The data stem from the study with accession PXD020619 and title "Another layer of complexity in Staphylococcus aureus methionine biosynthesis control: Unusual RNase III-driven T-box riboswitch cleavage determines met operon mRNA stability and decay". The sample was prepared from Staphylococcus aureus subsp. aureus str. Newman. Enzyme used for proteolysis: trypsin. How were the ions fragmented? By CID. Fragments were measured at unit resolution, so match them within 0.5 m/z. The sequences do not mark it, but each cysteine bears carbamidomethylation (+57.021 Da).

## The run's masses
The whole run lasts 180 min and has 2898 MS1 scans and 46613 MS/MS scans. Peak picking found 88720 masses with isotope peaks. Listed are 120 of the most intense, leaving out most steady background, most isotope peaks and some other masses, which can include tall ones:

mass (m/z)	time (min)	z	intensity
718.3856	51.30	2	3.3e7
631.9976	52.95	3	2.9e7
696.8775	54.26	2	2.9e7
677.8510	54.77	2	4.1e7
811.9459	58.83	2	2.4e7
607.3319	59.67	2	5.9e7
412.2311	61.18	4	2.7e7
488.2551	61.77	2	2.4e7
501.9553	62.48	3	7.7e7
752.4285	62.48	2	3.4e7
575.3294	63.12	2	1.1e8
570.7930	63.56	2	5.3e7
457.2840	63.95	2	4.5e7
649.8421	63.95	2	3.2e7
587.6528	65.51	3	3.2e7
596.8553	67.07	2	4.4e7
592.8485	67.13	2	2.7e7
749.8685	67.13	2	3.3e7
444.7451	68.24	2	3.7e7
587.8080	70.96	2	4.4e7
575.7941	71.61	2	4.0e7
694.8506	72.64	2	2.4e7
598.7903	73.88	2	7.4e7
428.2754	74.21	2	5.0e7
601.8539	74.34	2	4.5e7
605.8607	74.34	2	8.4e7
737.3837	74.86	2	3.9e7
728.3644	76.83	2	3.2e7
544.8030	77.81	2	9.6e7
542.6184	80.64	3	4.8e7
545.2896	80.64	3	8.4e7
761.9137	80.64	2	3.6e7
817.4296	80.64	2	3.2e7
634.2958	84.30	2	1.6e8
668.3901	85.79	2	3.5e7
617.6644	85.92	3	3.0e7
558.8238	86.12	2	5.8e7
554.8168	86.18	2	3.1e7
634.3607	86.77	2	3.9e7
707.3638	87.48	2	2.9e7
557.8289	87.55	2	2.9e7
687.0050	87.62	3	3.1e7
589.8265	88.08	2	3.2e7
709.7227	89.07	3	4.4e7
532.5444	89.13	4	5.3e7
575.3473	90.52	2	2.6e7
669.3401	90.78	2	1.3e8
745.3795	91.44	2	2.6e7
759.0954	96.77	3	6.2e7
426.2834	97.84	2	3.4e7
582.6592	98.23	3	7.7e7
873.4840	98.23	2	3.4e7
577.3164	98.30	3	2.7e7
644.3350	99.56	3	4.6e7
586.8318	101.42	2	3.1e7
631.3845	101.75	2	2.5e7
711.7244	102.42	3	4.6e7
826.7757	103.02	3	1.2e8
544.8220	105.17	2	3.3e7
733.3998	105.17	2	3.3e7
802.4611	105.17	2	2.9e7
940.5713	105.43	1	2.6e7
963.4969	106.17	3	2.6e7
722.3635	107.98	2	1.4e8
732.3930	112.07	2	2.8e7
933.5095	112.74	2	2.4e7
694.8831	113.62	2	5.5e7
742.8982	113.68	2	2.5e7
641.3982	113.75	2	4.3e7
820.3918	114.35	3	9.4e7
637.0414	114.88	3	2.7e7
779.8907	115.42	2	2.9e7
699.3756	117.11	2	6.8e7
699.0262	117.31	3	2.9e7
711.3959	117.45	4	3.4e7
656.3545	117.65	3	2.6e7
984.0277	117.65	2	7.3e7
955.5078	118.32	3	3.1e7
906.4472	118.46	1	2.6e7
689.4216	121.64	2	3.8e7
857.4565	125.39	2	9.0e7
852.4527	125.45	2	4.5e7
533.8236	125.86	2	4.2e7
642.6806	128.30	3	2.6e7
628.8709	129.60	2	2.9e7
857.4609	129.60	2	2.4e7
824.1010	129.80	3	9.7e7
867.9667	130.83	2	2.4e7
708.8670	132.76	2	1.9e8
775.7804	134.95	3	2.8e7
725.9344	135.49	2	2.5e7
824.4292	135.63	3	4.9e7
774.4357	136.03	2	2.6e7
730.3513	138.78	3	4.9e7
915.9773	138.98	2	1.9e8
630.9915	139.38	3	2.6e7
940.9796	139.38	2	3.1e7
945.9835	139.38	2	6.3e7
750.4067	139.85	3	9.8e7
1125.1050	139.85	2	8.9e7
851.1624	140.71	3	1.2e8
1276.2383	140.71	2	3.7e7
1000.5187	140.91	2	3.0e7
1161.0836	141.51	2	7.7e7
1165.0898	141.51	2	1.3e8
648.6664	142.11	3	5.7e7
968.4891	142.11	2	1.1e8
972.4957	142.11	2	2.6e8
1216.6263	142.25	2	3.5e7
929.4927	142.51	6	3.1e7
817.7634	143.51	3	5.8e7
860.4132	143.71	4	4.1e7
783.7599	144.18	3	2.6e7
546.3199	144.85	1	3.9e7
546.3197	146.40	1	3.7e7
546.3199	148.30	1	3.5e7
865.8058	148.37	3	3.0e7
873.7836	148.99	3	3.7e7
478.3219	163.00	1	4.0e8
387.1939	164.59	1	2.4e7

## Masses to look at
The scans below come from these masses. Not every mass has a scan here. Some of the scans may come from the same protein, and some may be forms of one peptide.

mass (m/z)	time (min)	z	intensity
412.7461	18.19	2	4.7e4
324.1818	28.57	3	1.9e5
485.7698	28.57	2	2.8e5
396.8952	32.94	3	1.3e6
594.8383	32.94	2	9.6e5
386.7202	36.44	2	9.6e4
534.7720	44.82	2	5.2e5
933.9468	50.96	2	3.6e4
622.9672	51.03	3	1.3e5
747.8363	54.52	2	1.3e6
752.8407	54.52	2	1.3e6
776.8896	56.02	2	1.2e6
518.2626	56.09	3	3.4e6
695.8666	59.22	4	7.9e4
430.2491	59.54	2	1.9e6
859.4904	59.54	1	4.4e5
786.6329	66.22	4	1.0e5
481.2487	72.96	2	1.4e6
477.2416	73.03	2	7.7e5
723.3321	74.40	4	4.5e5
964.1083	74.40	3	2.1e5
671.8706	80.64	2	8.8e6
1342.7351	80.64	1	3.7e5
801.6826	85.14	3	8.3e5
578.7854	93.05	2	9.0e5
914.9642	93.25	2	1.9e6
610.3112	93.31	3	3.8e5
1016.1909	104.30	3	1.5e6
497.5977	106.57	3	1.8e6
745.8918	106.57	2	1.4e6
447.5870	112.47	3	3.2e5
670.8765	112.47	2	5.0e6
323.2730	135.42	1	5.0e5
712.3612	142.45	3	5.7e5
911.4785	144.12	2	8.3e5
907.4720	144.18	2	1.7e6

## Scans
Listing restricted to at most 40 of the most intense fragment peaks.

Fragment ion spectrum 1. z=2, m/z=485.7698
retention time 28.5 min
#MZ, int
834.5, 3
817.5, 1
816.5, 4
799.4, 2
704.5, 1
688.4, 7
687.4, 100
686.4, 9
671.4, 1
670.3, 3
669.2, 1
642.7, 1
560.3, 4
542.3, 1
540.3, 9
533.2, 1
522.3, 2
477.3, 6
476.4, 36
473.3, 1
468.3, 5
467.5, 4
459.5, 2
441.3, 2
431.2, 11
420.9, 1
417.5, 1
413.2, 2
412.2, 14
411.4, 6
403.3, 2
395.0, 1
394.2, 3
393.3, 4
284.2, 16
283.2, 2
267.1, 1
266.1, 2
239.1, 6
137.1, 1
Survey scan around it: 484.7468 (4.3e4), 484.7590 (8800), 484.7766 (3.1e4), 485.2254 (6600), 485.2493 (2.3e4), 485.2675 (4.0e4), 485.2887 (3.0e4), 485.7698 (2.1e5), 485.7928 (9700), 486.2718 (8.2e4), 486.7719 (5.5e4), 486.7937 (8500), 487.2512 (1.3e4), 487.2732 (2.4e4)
Possible sequences:
1. FK[Label:13C(6)15N(2)]FEQQK[Label:13C(6)15N(2)] (very high)
Explained peaks:
| m/z | ion |
|---|---|
| 283.2 | y2+ |
| 284.2 | b2+ |
| 393.3 | y3-H2O+ |
| 403.3 | a3+ |
| 411.4 | y3+ |
| 412.2 | y6++ |
| 431.2 | b3+ |
| 476.4 | prec-H2O++ |
| 522.3 | y4-H2O+ |
| 540.3 | y4+ |
| 560.3 | b4+ |
| 687.4 | y5+ |
| 688.4 | b5+ |
| 816.5 | b6+ |
| 817.5 | b6+ isotope |

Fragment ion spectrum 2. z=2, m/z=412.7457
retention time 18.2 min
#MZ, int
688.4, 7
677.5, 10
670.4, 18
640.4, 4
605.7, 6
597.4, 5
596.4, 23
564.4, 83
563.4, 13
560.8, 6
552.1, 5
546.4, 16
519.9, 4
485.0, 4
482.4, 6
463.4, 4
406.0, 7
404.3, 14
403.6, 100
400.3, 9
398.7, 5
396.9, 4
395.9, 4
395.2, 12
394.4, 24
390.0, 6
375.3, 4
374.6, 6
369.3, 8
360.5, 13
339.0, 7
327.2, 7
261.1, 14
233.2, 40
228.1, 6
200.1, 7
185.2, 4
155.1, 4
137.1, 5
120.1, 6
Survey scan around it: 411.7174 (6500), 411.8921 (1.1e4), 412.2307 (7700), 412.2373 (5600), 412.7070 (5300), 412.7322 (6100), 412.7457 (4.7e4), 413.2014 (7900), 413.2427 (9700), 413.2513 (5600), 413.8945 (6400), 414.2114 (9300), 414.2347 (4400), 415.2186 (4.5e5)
Possible sequences:
1. FLTK[Label:13C(6)15N(2)]GDK[Label:13C(6)15N(2)] (very high)
Explained peaks:
| m/z | ion |
|---|---|
| 137.1 | y1-H2O+ |
| 155.1 | y1+ |
| 233.2 | a2+ |
| 261.1 | b2+ |
| 327.2 | y3+ |
| 403.6 | prec-H2O++ |
| 463.4 | y4+ |
| 546.4 | y5-H2O+ |
| 564.4 | y5+ |
| 670.4 | b6+ |
| 677.5 | y6+ |

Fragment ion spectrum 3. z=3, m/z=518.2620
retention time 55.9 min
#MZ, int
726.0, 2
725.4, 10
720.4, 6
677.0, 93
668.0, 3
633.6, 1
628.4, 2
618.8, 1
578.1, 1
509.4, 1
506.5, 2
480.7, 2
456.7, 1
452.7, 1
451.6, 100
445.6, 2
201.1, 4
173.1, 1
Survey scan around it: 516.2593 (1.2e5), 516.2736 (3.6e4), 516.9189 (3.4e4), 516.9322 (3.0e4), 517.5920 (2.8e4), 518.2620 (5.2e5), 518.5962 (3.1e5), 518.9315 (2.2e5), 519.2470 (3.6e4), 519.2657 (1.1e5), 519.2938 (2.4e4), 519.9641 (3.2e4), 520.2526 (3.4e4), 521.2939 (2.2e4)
Possible sequences:
1. LSPTIEEHDFQTK[Label:13C(6)15N(2)] (high)
Explained peaks:
| m/z | ion |
|---|---|
| 201.1 | b2+ |
| 451.6 | y11+++ |
| 668.0 | y11-H2O++ |
| 677.0 | y11++ |
| 720.4 | y12++ |

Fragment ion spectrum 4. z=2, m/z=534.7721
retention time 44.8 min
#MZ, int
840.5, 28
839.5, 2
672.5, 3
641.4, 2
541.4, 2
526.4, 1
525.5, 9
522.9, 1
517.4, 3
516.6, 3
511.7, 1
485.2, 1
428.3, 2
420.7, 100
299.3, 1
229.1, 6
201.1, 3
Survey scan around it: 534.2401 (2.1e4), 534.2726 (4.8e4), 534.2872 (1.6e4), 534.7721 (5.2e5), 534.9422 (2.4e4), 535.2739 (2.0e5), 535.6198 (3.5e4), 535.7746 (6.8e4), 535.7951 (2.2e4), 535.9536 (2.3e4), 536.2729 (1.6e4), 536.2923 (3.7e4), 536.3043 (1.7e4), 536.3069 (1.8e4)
Possible sequences:
1. VEPAMIENR[Label:13C(6)15N(4)] (very high)
Explained peaks:
| m/z | ion |
|---|---|
| 229.1 | b2+ |
| 299.3 | y2+ |
| 420.7 | y7++ |
| 428.3 | y3+ |
| 525.5 | prec-H2O++ |
| 641.4 | b6+ |
| 672.5 | y5+ |
| 840.5 | y7+ |

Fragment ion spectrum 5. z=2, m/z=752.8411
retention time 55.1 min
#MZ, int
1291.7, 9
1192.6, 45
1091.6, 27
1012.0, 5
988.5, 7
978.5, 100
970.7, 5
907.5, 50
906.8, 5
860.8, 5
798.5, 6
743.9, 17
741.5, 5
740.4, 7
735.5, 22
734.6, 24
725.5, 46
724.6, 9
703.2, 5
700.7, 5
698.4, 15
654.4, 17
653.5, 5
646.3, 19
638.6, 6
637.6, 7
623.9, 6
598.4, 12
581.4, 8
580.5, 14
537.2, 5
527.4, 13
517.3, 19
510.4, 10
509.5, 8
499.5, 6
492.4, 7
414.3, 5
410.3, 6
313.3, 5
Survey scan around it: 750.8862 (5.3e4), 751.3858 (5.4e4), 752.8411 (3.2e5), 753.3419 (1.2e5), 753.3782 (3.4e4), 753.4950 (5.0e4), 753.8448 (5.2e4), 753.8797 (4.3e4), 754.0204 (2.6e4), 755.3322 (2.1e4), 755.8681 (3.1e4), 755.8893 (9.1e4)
Possible sequences:
1. VNVTLACTECGDR[Label:13C(6)15N(4)] (very high)
Explained peaks:
| m/z | ion |
|---|---|
| 313.3 | b3+ |
| 414.3 | b4+ |
| 499.5 | a5+ |
| 509.5 | b5-H2O+ |
| 510.4 | b5-NH3+ |
| 517.3 | y4+ |
| 527.4 | b5+ |
| 580.5 | b6-H2O+ |
| 598.4 | b6+ |
| 637.6 | y11-H2O++ |
| 646.3 | y5+ |
| 740.4 | b7-H2O+ |
| 743.9 | prec-H2O++ |
| 907.5 | y7+ |
| 970.7 | b9-H2O+ |
| 978.5 | y8+ |
| 988.5 | b9+ |
| 1091.6 | y9+ |
| 1192.6 | y10+ |
| 1291.7 | y11+ |

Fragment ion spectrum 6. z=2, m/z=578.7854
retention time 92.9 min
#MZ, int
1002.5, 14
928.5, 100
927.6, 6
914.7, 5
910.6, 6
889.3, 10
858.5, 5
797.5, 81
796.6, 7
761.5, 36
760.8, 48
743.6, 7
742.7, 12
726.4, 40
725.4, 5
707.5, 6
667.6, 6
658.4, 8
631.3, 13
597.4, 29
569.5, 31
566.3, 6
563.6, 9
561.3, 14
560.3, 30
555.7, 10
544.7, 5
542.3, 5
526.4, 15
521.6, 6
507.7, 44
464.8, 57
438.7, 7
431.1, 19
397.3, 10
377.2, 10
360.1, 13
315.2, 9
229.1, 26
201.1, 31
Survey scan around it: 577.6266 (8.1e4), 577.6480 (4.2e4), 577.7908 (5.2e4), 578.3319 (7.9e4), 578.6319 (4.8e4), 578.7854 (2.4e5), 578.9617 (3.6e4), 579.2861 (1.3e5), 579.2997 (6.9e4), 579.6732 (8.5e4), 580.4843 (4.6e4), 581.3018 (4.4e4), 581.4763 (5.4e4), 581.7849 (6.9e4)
Possible sequences:
1. DIMAEAEELK[Label:13C(6)15N(2)] (very high)
Explained peaks:
| m/z | ion |
|---|---|
| 201.1 | a2+ |
| 229.1 | b2+ |
| 360.1 | b3+ |
| 397.3 | y3+ |
| 464.8 | y8++ |
| 521.6 | y9++ |
| 526.4 | y4+ |
| 542.3 | b5-H2O+ |
| 560.3 | b5+ |
| 561.3 | b5+ isotope |
| 569.5 | prec-H2O++ |
| 597.4 | y5+ |
| 631.3 | b6+ |
| 726.4 | y6+ |
| 797.5 | y7+ |
| 889.3 | b8+ |
| 928.5 | y8+ |
| 1002.5 | b9+ |

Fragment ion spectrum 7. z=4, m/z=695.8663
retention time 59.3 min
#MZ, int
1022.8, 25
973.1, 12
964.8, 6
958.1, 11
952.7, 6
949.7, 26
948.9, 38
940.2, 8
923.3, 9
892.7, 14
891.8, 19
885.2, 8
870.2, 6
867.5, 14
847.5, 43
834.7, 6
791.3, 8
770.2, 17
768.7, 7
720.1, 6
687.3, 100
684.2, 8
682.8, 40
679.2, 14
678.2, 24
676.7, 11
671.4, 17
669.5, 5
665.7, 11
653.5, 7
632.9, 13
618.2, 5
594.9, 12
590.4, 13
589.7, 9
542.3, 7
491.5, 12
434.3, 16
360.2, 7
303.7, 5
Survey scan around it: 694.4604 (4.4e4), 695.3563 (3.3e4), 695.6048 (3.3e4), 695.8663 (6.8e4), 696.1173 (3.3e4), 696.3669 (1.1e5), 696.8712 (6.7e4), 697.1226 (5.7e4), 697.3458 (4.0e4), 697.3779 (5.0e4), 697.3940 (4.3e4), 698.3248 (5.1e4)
Possible sequences:
1. QLGSTHIVVGR[Label:13C(6)15N(4)]PITQSDNPVESYHK[Label:13C(6)15N(2)] (high)
Explained peaks:
| m/z | ion |
|---|---|
| 434.3 | y7++ |
| 491.5 | y8++ |
| 542.3 | y4+ |
| 653.5 | y5-H2O+ |
| 671.4 | y5+ |
| 720.1 | y19+++ |
| 770.2 | y6+ or b22-H2O+++ |
| 847.5 | y23+++ |
| 867.5 | y7+ |
| 885.2 | y24+++ |
| 948.9 | b18-H2O++ |
| 973.1 | y17++ |
| 1022.8 | y18++ |

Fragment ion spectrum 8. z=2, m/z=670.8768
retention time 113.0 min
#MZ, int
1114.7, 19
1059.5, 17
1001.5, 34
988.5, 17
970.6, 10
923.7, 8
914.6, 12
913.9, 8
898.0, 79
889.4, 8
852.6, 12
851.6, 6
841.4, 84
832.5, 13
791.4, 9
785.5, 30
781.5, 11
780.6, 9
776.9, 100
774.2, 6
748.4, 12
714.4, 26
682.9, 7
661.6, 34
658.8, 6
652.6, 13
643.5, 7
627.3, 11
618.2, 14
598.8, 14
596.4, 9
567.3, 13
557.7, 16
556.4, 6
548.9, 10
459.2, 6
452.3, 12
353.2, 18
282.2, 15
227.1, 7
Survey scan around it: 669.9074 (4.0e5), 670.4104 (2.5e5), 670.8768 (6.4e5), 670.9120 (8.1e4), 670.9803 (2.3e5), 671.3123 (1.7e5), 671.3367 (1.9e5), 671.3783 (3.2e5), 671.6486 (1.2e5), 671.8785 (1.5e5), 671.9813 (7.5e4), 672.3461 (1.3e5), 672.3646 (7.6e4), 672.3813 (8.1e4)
Possible sequences:
1. LLLSEAFDVAPR[Label:13C(6)15N(4)] (very high)
Explained peaks:
| m/z | ion |
|---|---|
| 227.1 | b2+ |
| 282.2 | y2+ |
| 353.2 | y3+ |
| 452.3 | y4+ |
| 548.9 | y10-H2O++ |
| 556.4 | b5+ |
| 567.3 | y5+ |
| 627.3 | b6+ |
| 661.6 | prec-H2O++ |
| 714.4 | y6+ |
| 785.5 | y7+ |
| 889.4 | b8+ |
| 914.6 | y8+ |
| 970.6 | b9-H2O+ |
| 988.5 | b9+ |
| 1001.5 | y9+ |
| 1059.5 | b10+ |
| 1114.7 | y10+ |

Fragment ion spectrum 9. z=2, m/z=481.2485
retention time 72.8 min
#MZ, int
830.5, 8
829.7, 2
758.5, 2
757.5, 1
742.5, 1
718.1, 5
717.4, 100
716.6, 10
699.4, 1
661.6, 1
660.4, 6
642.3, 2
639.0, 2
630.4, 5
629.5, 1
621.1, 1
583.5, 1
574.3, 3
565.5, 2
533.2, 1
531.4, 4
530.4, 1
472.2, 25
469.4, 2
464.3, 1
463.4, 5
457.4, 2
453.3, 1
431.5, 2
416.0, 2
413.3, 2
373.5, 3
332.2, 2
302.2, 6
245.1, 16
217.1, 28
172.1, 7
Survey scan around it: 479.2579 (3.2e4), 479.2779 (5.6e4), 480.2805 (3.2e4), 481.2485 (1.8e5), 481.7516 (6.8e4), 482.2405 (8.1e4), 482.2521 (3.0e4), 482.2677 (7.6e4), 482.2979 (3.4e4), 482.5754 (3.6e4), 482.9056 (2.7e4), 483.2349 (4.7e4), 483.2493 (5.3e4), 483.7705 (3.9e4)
Possible sequences:
1. MISVNDFK[Label:13C(6)15N(2)] (very high)
Explained peaks:
| m/z | ion |
|---|---|
| 217.1 | a2+ |
| 245.1 | b2+ |
| 302.2 | y2+ |
| 416.0 | y7++ |
| 472.2 | prec-H2O++ |
| 531.4 | y4+ |
| 630.4 | y5+ |
| 660.4 | b6+ |
| 661.6 | b6+ isotope |
| 717.4 | y6+ |
| 830.5 | y7+ |

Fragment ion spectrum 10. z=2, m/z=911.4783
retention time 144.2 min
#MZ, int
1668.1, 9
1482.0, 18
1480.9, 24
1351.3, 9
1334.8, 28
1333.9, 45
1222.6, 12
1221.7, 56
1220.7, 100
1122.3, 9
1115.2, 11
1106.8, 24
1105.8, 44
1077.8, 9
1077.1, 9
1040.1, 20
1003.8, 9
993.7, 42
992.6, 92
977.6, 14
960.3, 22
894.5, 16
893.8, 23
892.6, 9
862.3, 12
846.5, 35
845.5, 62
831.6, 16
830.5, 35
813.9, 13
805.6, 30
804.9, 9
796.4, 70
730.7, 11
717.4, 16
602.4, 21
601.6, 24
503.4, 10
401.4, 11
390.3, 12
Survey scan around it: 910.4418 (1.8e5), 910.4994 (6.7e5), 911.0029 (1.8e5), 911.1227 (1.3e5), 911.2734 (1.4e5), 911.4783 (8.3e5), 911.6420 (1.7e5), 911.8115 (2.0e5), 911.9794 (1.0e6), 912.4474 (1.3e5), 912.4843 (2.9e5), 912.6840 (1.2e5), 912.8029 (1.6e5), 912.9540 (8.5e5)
Possible sequences:
1. VNQFLDLFDESLFVK[Label:13C(6)15N(2)] (very high)
Explained peaks:
| m/z | ion |
|---|---|
| 401.4 | y3+ |
| 601.6 | y5+ |
| 602.4 | b5+ |
| 717.4 | b6+ |
| 730.7 | y6+ |
| 804.9 | y13++ |
| 830.5 | b7+ |
| 831.6 | b7+ isotope |
| 845.5 | y7+ |
| 846.5 | y7+ isotope |
| 862.3 | y14++ |
| 977.6 | b8+ |
| 992.6 | y8+ |
| 993.7 | y8+ isotope |
| 1105.8 | y9+ |
| 1106.8 | y9+ isotope |
| 1220.7 | y10+ |
| 1333.9 | y11+ |
| 1334.8 | y11+ isotope |
| 1480.9 | y12+ |
| 1482.0 | y12+ isotope |
| 1668.1 | b14+ |

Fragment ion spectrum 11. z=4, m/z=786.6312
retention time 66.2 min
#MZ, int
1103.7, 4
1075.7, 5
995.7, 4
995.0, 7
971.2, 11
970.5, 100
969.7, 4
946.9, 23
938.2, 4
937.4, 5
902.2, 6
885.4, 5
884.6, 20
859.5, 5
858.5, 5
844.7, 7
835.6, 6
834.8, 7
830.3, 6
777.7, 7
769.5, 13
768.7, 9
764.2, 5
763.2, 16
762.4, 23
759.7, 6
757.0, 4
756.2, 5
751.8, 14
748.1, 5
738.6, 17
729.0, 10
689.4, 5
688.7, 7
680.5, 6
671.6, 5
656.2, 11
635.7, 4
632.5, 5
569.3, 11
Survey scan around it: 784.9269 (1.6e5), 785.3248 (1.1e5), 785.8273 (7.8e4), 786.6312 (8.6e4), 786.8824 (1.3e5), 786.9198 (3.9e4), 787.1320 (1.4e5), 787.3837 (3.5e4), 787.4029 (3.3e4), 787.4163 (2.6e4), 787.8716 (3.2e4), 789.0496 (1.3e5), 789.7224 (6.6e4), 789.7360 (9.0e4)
Possible sequences:
1. VK[Label:13C(6)15N(2)]AGEYSDCHDADLVVICAGAAQK[Label:13C(6)15N(2)]PGETR[Label:13C(6)15N(4)] (high)
Explained peaks:
| m/z | ion |
|---|---|
| 569.3 | y5+ |
| 656.2 | b6+ |
| 729.0 | b13++ |
| 738.6 | y14++ |
| 844.7 | y16++ |
| 858.5 | b8+ |
| 884.6 | b16++ or y24+++ |
| 902.2 | y17++ |
| 946.9 | y26+++ |
| 970.5 | y27+++ |
| 1103.7 | y11+ |

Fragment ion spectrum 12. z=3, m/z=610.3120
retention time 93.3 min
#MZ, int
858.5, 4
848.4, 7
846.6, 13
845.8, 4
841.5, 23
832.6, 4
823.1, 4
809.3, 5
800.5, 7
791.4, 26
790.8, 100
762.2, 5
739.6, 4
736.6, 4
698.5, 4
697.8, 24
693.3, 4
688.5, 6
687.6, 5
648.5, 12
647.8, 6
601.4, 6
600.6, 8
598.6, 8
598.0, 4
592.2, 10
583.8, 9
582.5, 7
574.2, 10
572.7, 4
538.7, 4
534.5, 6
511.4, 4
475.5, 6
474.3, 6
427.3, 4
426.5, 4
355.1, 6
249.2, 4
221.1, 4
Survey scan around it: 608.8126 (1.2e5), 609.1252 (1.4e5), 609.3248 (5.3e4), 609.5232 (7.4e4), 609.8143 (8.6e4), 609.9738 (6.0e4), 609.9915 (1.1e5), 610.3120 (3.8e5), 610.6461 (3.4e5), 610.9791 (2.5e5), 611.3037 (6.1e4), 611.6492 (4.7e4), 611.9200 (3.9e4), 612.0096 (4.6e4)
Possible sequences:
1. LANAAGLDGVVCSPLESR (high)
Explained peaks:
| m/z | ion |
|---|---|
| 688.5 | y6+ |
| 823.1 | y16++ |
| 848.4 | y7+ |
| 858.5 | y17++ |

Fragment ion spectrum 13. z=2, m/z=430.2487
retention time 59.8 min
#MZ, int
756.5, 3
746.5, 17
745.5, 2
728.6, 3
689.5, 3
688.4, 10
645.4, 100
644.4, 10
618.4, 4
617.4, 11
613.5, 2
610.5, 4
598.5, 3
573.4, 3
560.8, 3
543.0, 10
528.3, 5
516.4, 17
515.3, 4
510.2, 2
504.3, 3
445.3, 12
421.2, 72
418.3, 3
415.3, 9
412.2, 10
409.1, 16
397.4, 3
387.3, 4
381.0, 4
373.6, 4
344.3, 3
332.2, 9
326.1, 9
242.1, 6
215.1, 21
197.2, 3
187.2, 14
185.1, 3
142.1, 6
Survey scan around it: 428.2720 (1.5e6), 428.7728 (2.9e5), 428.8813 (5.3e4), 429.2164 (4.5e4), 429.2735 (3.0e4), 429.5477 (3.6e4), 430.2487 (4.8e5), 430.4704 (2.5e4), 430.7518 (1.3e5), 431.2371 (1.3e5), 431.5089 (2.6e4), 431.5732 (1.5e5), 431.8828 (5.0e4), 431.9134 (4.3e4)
Possible sequences:
1. ITEAIFR[Label:13C(6)15N(4)] (very high)
Explained peaks:
| m/z | ion |
|---|---|
| 185.1 | y1+ |
| 187.2 | a2+ |
| 197.2 | b2-H2O+ |
| 215.1 | b2+ |
| 326.1 | b3-H2O+ |
| 332.2 | y2+ |
| 344.3 | b3+ |
| 387.3 | a4+ |
| 415.3 | b4+ |
| 421.2 | prec-H2O++ |
| 445.3 | y3+ |
| 516.4 | y4+ |
| 528.3 | b5+ |
| 645.4 | y5+ |
| 746.5 | y6+ |

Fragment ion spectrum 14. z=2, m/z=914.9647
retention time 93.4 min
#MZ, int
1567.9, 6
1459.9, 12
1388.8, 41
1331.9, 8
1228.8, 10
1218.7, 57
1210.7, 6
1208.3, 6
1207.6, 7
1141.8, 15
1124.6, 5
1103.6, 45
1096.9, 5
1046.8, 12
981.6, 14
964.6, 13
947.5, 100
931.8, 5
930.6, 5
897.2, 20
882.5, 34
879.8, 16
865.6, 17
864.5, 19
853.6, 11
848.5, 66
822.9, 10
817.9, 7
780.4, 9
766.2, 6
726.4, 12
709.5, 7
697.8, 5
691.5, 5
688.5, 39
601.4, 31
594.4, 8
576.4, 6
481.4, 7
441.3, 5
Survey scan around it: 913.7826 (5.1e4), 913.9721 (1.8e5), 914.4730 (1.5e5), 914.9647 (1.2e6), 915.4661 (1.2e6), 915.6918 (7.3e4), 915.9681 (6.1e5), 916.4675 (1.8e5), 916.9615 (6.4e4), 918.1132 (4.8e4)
The same neutral mass as scan 12, at another charge and at about the same time. Shared peaks include that scan's y6+, y7+ and y16++.
Possible sequences:
1. LANAAGLDGVVCSPLESR (very high)
Explained peaks:
| m/z | ion |
|---|---|
| 441.3 | b5+ |
| 481.4 | b6-NH3+ |
| 594.4 | b7-NH3+ |
| 601.4 | y5+ |
| 688.5 | y6+ |
| 709.5 | b8-NH3+ |
| 726.4 | b8+ |
| 822.9 | y16++ |
| 848.5 | y7+ |
| 864.5 | b10-H2O+ |
| 882.5 | b10+ |
| 930.6 | y8-NH3+ |
| 947.5 | y8+ |
| 964.6 | b11-NH3+ |
| 981.6 | b11+ |
| 1046.8 | y9+ |
| 1103.6 | y10+ |
| 1124.6 | b12-NH3+ |
| 1141.8 | b12+ |
| 1210.7 | b13-H2O+ |
| 1218.7 | y11+ |
| 1228.8 | b13+ |
| 1331.9 | y12+ |
| 1388.8 | y13+ |
| 1459.9 | y14+ |
| 1567.9 | b16+ |

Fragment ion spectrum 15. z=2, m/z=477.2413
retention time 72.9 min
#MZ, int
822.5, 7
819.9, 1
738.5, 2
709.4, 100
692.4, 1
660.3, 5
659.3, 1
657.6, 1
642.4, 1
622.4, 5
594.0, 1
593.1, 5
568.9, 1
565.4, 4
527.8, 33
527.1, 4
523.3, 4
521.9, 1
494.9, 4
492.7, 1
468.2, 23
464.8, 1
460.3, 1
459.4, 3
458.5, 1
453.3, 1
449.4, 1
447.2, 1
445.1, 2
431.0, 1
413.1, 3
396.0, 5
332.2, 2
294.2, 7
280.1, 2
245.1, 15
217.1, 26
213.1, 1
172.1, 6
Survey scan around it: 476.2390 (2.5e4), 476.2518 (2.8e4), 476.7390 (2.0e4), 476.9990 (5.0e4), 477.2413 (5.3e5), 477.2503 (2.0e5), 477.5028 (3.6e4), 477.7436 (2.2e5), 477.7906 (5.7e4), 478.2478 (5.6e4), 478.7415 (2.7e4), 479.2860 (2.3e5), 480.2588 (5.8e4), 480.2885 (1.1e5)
Against scan 9, this peptide measures about 8.01 Da lighter. Shared peaks include scan 9's b2+ and b6+. Shifted by that mass: that scan's y2+ to 294.2, y4+ to 523.3, y5+ to 622.4, y6+ to 709.4, y7+ to 822.5.
Possible sequences:
1. MISVNDFK (very high)
Explained peaks:
| m/z | ion |
|---|---|
| 217.1 | a2+ |
| 245.1 | b2+ |
| 294.2 | y2+ |
| 413.1 | b4-H2O+ |
| 468.2 | prec-H2O++ |
| 523.3 | y4+ |
| 622.4 | y5+ |
| 660.3 | b6+ |
| 709.4 | y6+ |
| 822.5 | y7+ |

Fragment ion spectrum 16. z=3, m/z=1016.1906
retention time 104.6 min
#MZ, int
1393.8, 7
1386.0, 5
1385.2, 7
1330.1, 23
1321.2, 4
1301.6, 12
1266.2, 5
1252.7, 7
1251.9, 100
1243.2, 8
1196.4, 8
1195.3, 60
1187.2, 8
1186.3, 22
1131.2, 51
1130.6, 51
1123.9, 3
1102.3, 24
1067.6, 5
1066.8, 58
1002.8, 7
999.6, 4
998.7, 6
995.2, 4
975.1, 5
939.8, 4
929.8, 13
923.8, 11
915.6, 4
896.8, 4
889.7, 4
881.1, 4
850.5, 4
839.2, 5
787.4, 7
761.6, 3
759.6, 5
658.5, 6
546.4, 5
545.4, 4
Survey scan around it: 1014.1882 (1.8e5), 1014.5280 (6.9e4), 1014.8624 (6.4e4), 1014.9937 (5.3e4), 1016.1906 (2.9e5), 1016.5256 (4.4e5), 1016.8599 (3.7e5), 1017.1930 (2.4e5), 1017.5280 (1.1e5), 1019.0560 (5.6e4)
Possible sequences:
1. FIQGVIEGASPASNVTSHQLEELELNQK[Label:13C(6)15N(2)] (high)
Explained peaks:
| m/z | ion |
|---|---|
| 545.4 | b5+ |
| 658.5 | b6+ |
| 787.4 | b7+ |
| 915.6 | b9+ |
| 923.8 | y26-H2O+++ |
| 929.8 | y26+++ |
| 1002.8 | b10+ |
| 1066.8 | y19++ |
| 1102.3 | y20++ |
| 1130.6 | y21++ |
| 1186.3 | y22-H2O++ |
| 1195.3 | y22++ |
| 1251.9 | y10+ or y23++ |
| 1301.6 | y24++ |
| 1330.1 | y25++ |
| 1393.8 | y26++ |

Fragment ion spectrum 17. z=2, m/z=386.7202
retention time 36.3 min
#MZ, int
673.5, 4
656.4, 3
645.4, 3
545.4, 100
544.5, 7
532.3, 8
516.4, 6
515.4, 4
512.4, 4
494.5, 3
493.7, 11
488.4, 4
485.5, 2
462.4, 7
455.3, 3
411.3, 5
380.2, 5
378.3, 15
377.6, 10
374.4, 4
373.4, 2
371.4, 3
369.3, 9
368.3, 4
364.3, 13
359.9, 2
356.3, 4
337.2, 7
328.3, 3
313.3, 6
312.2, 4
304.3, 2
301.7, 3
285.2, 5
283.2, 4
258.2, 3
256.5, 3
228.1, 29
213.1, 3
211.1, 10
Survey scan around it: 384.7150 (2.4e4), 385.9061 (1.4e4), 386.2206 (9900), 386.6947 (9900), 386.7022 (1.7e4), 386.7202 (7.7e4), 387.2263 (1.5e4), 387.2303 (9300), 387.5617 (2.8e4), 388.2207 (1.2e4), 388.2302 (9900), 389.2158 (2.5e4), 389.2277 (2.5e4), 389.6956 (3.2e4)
Possible sequences:
1. VQGVGFR[Label:13C(6)15N(4)] (high)
Explained peaks:
| m/z | ion |
|---|---|
| 211.1 | b2-NH3+ |
| 228.1 | b2+ |
| 285.2 | b3+ |
| 356.3 | a4+ |
| 377.6 | prec-H2O++ |
| 488.4 | y4+ |
| 545.4 | y5+ |
| 656.4 | y6-NH3+ |
| 673.5 | y6+ |

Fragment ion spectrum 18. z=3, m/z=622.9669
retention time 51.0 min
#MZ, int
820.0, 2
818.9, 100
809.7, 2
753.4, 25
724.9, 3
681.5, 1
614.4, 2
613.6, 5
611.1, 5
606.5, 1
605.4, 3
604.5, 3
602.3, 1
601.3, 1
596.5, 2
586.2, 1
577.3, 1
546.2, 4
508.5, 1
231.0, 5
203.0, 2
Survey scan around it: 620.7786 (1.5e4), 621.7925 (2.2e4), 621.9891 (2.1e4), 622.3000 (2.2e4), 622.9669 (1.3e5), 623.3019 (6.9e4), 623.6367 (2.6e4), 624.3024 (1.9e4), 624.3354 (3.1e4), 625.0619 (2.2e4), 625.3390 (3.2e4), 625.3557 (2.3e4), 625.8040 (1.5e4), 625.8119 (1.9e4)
Possible sequences:
1. TEMGSNPTELDQVNR[Label:13C(6)15N(4)]R[Label:13C(6)15N(4)] (high)
Explained peaks:
| m/z | ion |
|---|---|
| 231.0 | b2+ |
| 724.9 | y12++ |
| 753.4 | y13++ |
| 818.9 | y14++ |

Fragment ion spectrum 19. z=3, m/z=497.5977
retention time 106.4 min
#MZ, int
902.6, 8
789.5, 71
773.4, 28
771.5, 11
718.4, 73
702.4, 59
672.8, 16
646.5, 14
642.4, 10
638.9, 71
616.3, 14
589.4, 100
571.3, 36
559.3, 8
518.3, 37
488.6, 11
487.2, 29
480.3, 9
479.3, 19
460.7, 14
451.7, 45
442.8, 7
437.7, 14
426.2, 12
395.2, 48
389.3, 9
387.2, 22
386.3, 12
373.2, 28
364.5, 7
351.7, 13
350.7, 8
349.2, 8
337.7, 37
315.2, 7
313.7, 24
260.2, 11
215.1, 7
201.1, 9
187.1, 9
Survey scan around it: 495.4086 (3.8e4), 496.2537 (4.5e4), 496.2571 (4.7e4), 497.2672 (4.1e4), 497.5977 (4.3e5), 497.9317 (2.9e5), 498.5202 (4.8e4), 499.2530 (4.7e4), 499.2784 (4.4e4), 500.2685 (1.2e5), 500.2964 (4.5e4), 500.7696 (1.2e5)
Possible sequences:
1. TLKDIMAEAEELK (very high)
Explained peaks:
| m/z | ion |
|---|---|
| 187.1 | a2+ |
| 215.1 | b2+ |
| 260.2 | y2+ |
| 315.2 | a3+ |
| 350.7 | y6-H2O++ |
| 351.7 | b6++ |
| 386.3 | y7-H2O++ |
| 387.2 | b7++ |
| 389.3 | y3+ |
| 395.2 | y7++ |
| 442.8 | b8-H2O++ |
| 451.7 | b8++ |
| 460.7 | y8++ |
| 487.2 | b9++ |
| 518.3 | y4+ |
| 571.3 | b5+ |
| 589.4 | y5+ |
| 616.3 | b11++ |
| 638.9 | y11++ |
| 672.8 | b12++ |
| 702.4 | b6+ |
| 718.4 | y6+ |
| 773.4 | b7+ |
| 789.5 | y7+ |
| 902.6 | b8+ |

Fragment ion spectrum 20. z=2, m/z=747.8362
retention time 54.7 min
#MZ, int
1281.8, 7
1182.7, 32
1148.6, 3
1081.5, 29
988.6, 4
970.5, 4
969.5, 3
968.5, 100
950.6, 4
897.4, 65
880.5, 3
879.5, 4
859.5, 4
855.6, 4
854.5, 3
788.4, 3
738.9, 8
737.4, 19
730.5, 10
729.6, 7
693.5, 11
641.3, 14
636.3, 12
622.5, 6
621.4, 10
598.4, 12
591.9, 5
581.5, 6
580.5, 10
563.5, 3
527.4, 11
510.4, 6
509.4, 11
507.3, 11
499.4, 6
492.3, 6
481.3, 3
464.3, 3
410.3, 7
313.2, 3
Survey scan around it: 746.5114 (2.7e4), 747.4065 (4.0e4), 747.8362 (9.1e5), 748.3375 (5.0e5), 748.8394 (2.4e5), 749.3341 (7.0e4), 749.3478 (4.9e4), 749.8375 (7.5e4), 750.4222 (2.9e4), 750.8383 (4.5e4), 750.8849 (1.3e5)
Against scan 5, the neutral mass is about 10.01 Da lighter. Recurring here: that scan's b3+, b5+, b6+ and b9+. Moved by the same mass: that scan's y4+ to 507.3, y5+ to 636.3, y7+ to 897.4, y8+ to 968.5, y9+ to 1081.5.
Possible sequences:
1. VNVTLACTECGDR (very high)
Explained peaks:
| m/z | ion |
|---|---|
| 313.2 | b3+ |
| 499.4 | a5+ |
| 507.3 | y4+ |
| 509.4 | b5-H2O+ |
| 527.4 | b5+ |
| 580.5 | b6-H2O+ |
| 591.9 | y10++ |
| 598.4 | b6+ |
| 636.3 | y5+ |
| 641.3 | y11++ |
| 730.5 | a7+ |
| 737.4 | y6+ |
| 738.9 | prec-H2O++ |
| 859.5 | b8+ |
| 879.5 | y7-H2O+ |
| 897.4 | y7+ |
| 968.5 | y8+ |
| 969.5 | y8+ isotope |
| 970.5 | b9-H2O+ |
| 988.6 | b9+ |
| 1081.5 | y9+ |
| 1148.6 | b10+ |
| 1182.7 | y10+ |
| 1281.8 | y11+ |

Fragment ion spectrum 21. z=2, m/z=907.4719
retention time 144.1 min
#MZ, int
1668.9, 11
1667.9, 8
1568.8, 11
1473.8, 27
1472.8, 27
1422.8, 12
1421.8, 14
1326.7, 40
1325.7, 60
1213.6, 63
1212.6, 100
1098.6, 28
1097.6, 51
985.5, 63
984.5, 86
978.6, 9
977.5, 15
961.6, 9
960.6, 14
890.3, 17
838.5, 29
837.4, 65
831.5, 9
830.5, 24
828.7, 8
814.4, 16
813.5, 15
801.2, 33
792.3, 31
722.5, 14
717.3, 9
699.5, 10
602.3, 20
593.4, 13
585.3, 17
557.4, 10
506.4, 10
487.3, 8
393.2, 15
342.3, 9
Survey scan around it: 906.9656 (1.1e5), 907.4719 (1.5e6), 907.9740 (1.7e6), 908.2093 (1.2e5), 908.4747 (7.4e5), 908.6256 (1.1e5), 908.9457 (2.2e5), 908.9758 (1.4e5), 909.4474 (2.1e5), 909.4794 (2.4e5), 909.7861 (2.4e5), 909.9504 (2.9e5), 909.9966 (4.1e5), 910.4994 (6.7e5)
Relative to scan 10, this peptide measures about 8.01 Da lighter. Shared peaks include scan 10's b5+, b6+, b7+, b8+ and b14+. Shifted by that mass: that scan's y3+ to 393.2, y5+ to 593.4, y6+ to 722.5, y7+ to 837.4, y8+ to 984.5.
Possible sequences:
1. VNQFLDLFDESLFVK (very high)
Explained peaks:
| m/z | ion |
|---|---|
| 342.3 | b3+ |
| 393.2 | y3+ |
| 506.4 | y4+ |
| 585.3 | b5-NH3+ |
| 593.4 | y5+ |
| 602.3 | b5+ |
| 699.5 | b6-H2O+ |
| 717.3 | b6+ |
| 722.5 | y6+ |
| 801.2 | y13++ |
| 813.5 | b7-NH3+ |
| 830.5 | b7+ |
| 831.5 | b7+ isotope |
| 837.4 | y7+ |
| 838.5 | y7+ isotope |
| 977.5 | b8+ |
| 978.6 | b8+ isotope |
| 984.5 | y8+ |
| 985.5 | y8+ isotope |
| 1097.6 | y9+ |
| 1098.6 | y9+ isotope |
| 1212.6 | y10+ |
| 1213.6 | y10+ isotope |
| 1325.7 | y11+ |
| 1326.7 | y11+ isotope |
| 1421.8 | b12+ |
| 1422.8 | b12+ isotope |
| 1472.8 | y12+ |
| 1473.8 | y12+ isotope |
| 1568.8 | b13+ |
| 1667.9 | b14+ |

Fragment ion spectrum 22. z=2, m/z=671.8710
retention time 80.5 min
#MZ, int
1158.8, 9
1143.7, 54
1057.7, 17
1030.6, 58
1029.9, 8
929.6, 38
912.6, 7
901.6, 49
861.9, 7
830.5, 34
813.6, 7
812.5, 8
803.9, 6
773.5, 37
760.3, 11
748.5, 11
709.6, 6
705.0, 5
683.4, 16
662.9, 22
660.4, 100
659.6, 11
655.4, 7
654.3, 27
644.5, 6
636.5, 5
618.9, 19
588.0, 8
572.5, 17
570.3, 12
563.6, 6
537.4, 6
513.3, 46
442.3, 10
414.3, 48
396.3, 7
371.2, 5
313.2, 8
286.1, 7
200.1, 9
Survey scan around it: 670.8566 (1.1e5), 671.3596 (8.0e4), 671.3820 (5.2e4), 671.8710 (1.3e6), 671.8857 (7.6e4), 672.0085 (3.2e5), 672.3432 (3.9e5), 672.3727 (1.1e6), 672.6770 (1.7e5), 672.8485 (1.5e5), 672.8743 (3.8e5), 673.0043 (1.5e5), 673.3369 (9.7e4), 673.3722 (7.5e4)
Possible sequences:
1. AQIEQIFVQTR[Label:13C(6)15N(4)] (very high)
Explained peaks:
| m/z | ion |
|---|---|
| 200.1 | b2+ |
| 286.1 | y2+ |
| 313.2 | b3+ |
| 396.3 | y3-H2O+ |
| 414.3 | y3+ |
| 442.3 | b4+ |
| 513.3 | y4+ |
| 570.3 | b5+ |
| 572.5 | y9++ |
| 636.5 | y10++ |
| 660.4 | y5+ |
| 662.9 | prec-H2O++ |
| 683.4 | b6+ |
| 773.5 | y6+ |
| 812.5 | b7-H2O+ |
| 830.5 | b7+ |
| 901.6 | y7+ |
| 912.6 | b8-NH3+ |
| 929.6 | b8+ |
| 1030.6 | y8+ |
| 1057.7 | b9+ |
| 1143.7 | y9+ |
| 1158.8 | b10+ |

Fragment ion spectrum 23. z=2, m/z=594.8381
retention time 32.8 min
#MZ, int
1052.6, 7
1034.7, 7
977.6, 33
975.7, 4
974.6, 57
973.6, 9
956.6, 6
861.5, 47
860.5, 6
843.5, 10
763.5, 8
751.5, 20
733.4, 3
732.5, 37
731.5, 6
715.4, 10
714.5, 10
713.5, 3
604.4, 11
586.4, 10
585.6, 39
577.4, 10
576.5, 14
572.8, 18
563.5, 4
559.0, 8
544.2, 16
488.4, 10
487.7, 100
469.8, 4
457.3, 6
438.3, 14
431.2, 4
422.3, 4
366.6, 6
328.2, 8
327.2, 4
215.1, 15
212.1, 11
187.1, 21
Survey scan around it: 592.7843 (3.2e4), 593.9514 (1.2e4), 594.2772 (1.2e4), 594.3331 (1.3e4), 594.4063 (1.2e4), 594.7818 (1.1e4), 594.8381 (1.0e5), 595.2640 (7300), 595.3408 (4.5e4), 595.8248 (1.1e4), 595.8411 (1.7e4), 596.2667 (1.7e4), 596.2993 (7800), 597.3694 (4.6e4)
Possible sequences:
1. TLLEQR[Label:13C(6)15N(4)]PEGK[Label:13C(6)15N(2)] (very high)
Explained peaks:
| m/z | ion |
|---|---|
| 187.1 | a2+ |
| 212.1 | y2+ |
| 215.1 | b2+ |
| 328.2 | b3+ |
| 366.6 | y6++ |
| 422.3 | y7-H2O++ |
| 431.2 | y7++ |
| 438.3 | y4+ |
| 457.3 | b4+ |
| 487.7 | y8++ |
| 544.2 | y9++ |
| 585.6 | prec-H2O++ |
| 604.4 | y5+ |
| 714.5 | y6-H2O+ |
| 732.5 | y6+ |
| 751.5 | b6+ |
| 843.5 | y7-H2O+ |
| 861.5 | y7+ |
| 956.6 | y8-H2O+ |
| 974.6 | y8+ |
| 975.7 | y8+ isotope |
| 977.6 | b8+ |
| 1034.7 | b9+ |

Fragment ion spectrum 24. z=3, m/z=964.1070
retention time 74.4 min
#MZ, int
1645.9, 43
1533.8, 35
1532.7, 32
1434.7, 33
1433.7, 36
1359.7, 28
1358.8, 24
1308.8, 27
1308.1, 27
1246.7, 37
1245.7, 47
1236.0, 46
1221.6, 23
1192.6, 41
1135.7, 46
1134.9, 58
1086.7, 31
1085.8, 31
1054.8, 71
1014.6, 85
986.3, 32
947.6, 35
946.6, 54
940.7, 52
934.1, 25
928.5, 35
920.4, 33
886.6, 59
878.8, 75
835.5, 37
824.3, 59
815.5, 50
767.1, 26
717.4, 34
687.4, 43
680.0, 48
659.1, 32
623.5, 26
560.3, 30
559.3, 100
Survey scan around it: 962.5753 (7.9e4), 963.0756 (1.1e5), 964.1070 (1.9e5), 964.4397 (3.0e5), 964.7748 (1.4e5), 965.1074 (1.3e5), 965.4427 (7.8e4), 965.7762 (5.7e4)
Possible sequences:
1. AGEYSDCHDADLVVICAGAAQKPGETR (very high)
Explained peaks:
| m/z | ion |
|---|---|
| 559.3 | y5+ |
| 560.3 | y5+ isotope |
| 623.5 | y12++ |
| 680.0 | y13++ |
| 687.4 | y6+ |
| 717.4 | b13++ |
| 767.1 | b14++ |
| 815.5 | y7+ |
| 824.3 | y23+++ |
| 835.5 | y16++ |
| 878.8 | y24+++ |
| 886.6 | y8+ |
| 920.4 | b8+ |
| 928.5 | y18++ |
| 940.7 | y26+++ |
| 986.3 | y19++ |
| 1014.6 | y10+ |
| 1054.8 | y20++ |
| 1085.8 | y11+ |
| 1134.9 | y21++ |
| 1221.6 | b11+ |
| 1236.0 | y23++ |
| 1245.7 | y12+ |
| 1246.7 | y12+ isotope |
| 1308.1 | b25++ |
| 1358.8 | y13+ or b26++ |
| 1433.7 | b13+ |
| 1434.7 | b13+ isotope |
| 1532.7 | b14+ |
| 1533.8 | b14+ isotope |
| 1645.9 | b15+ |

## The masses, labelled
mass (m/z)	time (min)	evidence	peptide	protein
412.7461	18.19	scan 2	FLTK[Label:13C(6)15N(2)]GDK[Label:13C(6)15N(2)]	infC
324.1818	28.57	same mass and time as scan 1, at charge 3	FK[Label:13C(6)15N(2)]FEQQK[Label:13C(6)15N(2)]	infC
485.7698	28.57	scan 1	FK[Label:13C(6)15N(2)]FEQQK[Label:13C(6)15N(2)]	infC
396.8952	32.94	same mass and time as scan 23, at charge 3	TLLEQR[Label:13C(6)15N(4)]PEGK[Label:13C(6)15N(2)]	ldh1
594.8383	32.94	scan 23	TLLEQR[Label:13C(6)15N(4)]PEGK[Label:13C(6)15N(2)]	ldh1
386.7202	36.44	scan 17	VQGVGFR[Label:13C(6)15N(4)]	acyP
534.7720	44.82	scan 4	VEPAMIENR[Label:13C(6)15N(4)]	efp
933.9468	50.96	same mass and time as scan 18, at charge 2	TEMGSNPTELDQVNR[Label:13C(6)15N(4)]R[Label:13C(6)15N(4)]	clpB
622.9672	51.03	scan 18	TEMGSNPTELDQVNR[Label:13C(6)15N(4)]R[Label:13C(6)15N(4)]	clpB
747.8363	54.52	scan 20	VNVTLACTECGDR	rpmG3 (or a close relative)
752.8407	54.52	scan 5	VNVTLACTECGDR[Label:13C(6)15N(4)]	rpmG3 (or a close relative)
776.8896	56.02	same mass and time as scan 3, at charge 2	LSPTIEEHDFQTK[Label:13C(6)15N(2)]	infC
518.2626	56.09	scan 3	LSPTIEEHDFQTK[Label:13C(6)15N(2)]	infC
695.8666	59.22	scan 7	QLGSTHIVVGR[Label:13C(6)15N(4)]PITQSDNPVESYHK[Label:13C(6)15N(2)]	pyrF
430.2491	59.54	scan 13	ITEAIFR[Label:13C(6)15N(4)]	ldh1
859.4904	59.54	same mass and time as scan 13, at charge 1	ITEAIFR[Label:13C(6)15N(4)]	ldh1
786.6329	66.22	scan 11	VK[Label:13C(6)15N(2)]AGEYSDCHDADLVVICAGAAQK[Label:13C(6)15N(2)]PGETR[Label:13C(6)15N(4)]	ldh1
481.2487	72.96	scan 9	MISVNDFK[Label:13C(6)15N(2)]	efp
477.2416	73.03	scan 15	MISVNDFK	efp
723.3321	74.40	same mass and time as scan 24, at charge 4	AGEYSDCHDADLVVICAGAAQKPGETR	ldh1
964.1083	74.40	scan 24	AGEYSDCHDADLVVICAGAAQKPGETR	ldh1
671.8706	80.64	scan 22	AQIEQIFVQTR[Label:13C(6)15N(4)]	ldh1
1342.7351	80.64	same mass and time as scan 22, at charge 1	AQIEQIFVQTR[Label:13C(6)15N(4)]	ldh1
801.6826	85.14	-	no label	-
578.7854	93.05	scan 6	DIMAEAEELK[Label:13C(6)15N(2)]	ldh1
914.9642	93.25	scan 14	LANAAGLDGVVCSPLESR	pyrF
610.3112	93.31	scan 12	LANAAGLDGVVCSPLESR	pyrF
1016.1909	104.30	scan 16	FIQGVIEGASPASNVTSHQLEELELNQK[Label:13C(6)15N(2)]	acyP
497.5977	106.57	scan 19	TLKDIMAEAEELK	ldh1
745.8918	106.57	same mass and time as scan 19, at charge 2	TLKDIMAEAEELK	ldh1
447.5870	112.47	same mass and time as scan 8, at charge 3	LLLSEAFDVAPR[Label:13C(6)15N(4)]	ldh1
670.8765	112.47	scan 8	LLLSEAFDVAPR[Label:13C(6)15N(4)]	ldh1
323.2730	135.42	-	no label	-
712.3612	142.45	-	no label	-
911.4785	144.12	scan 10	VNQFLDLFDESLFVK[Label:13C(6)15N(2)]	pyrF
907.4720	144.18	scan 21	VNQFLDLFDESLFVK	pyrF

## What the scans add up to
- Scans 1, 2 and 3: 3 peptides of Translation initiation factor IF-3 (infC, A6QHL4). These scans cover residues 69-75, 94-106 and 113-119 of its 175 residues.
- Scans 4, 9 and 15: 2 peptides of Elongation factor P (efp, A6QH73). These scans cover residues 1-8 and 60-68 of its 185 residues.
- Scans 6, 8, 11, 13, 19, 22, 23 and 24: 8 peptides of L-lactate dehydrogenase 1 (ldh1, A6QDL6). These scans cover residues 64-92, 158-169, 199-219, 243-249 and 305-317 of its 317 residues.
- Scans 7, 10, 12, 14 and 21: 3 peptides of Orotidine 5'-phosphate decarboxylase (pyrF, A6QGA5). These scans cover residues 17-31, 144-161 and 199-223 of its 230 residues.
- Scans 16 and 17: 2 peptides of Acylphosphatase (acyP, A6QGV5). These scans cover residues 12-18 and 55-82 of its 89 residues.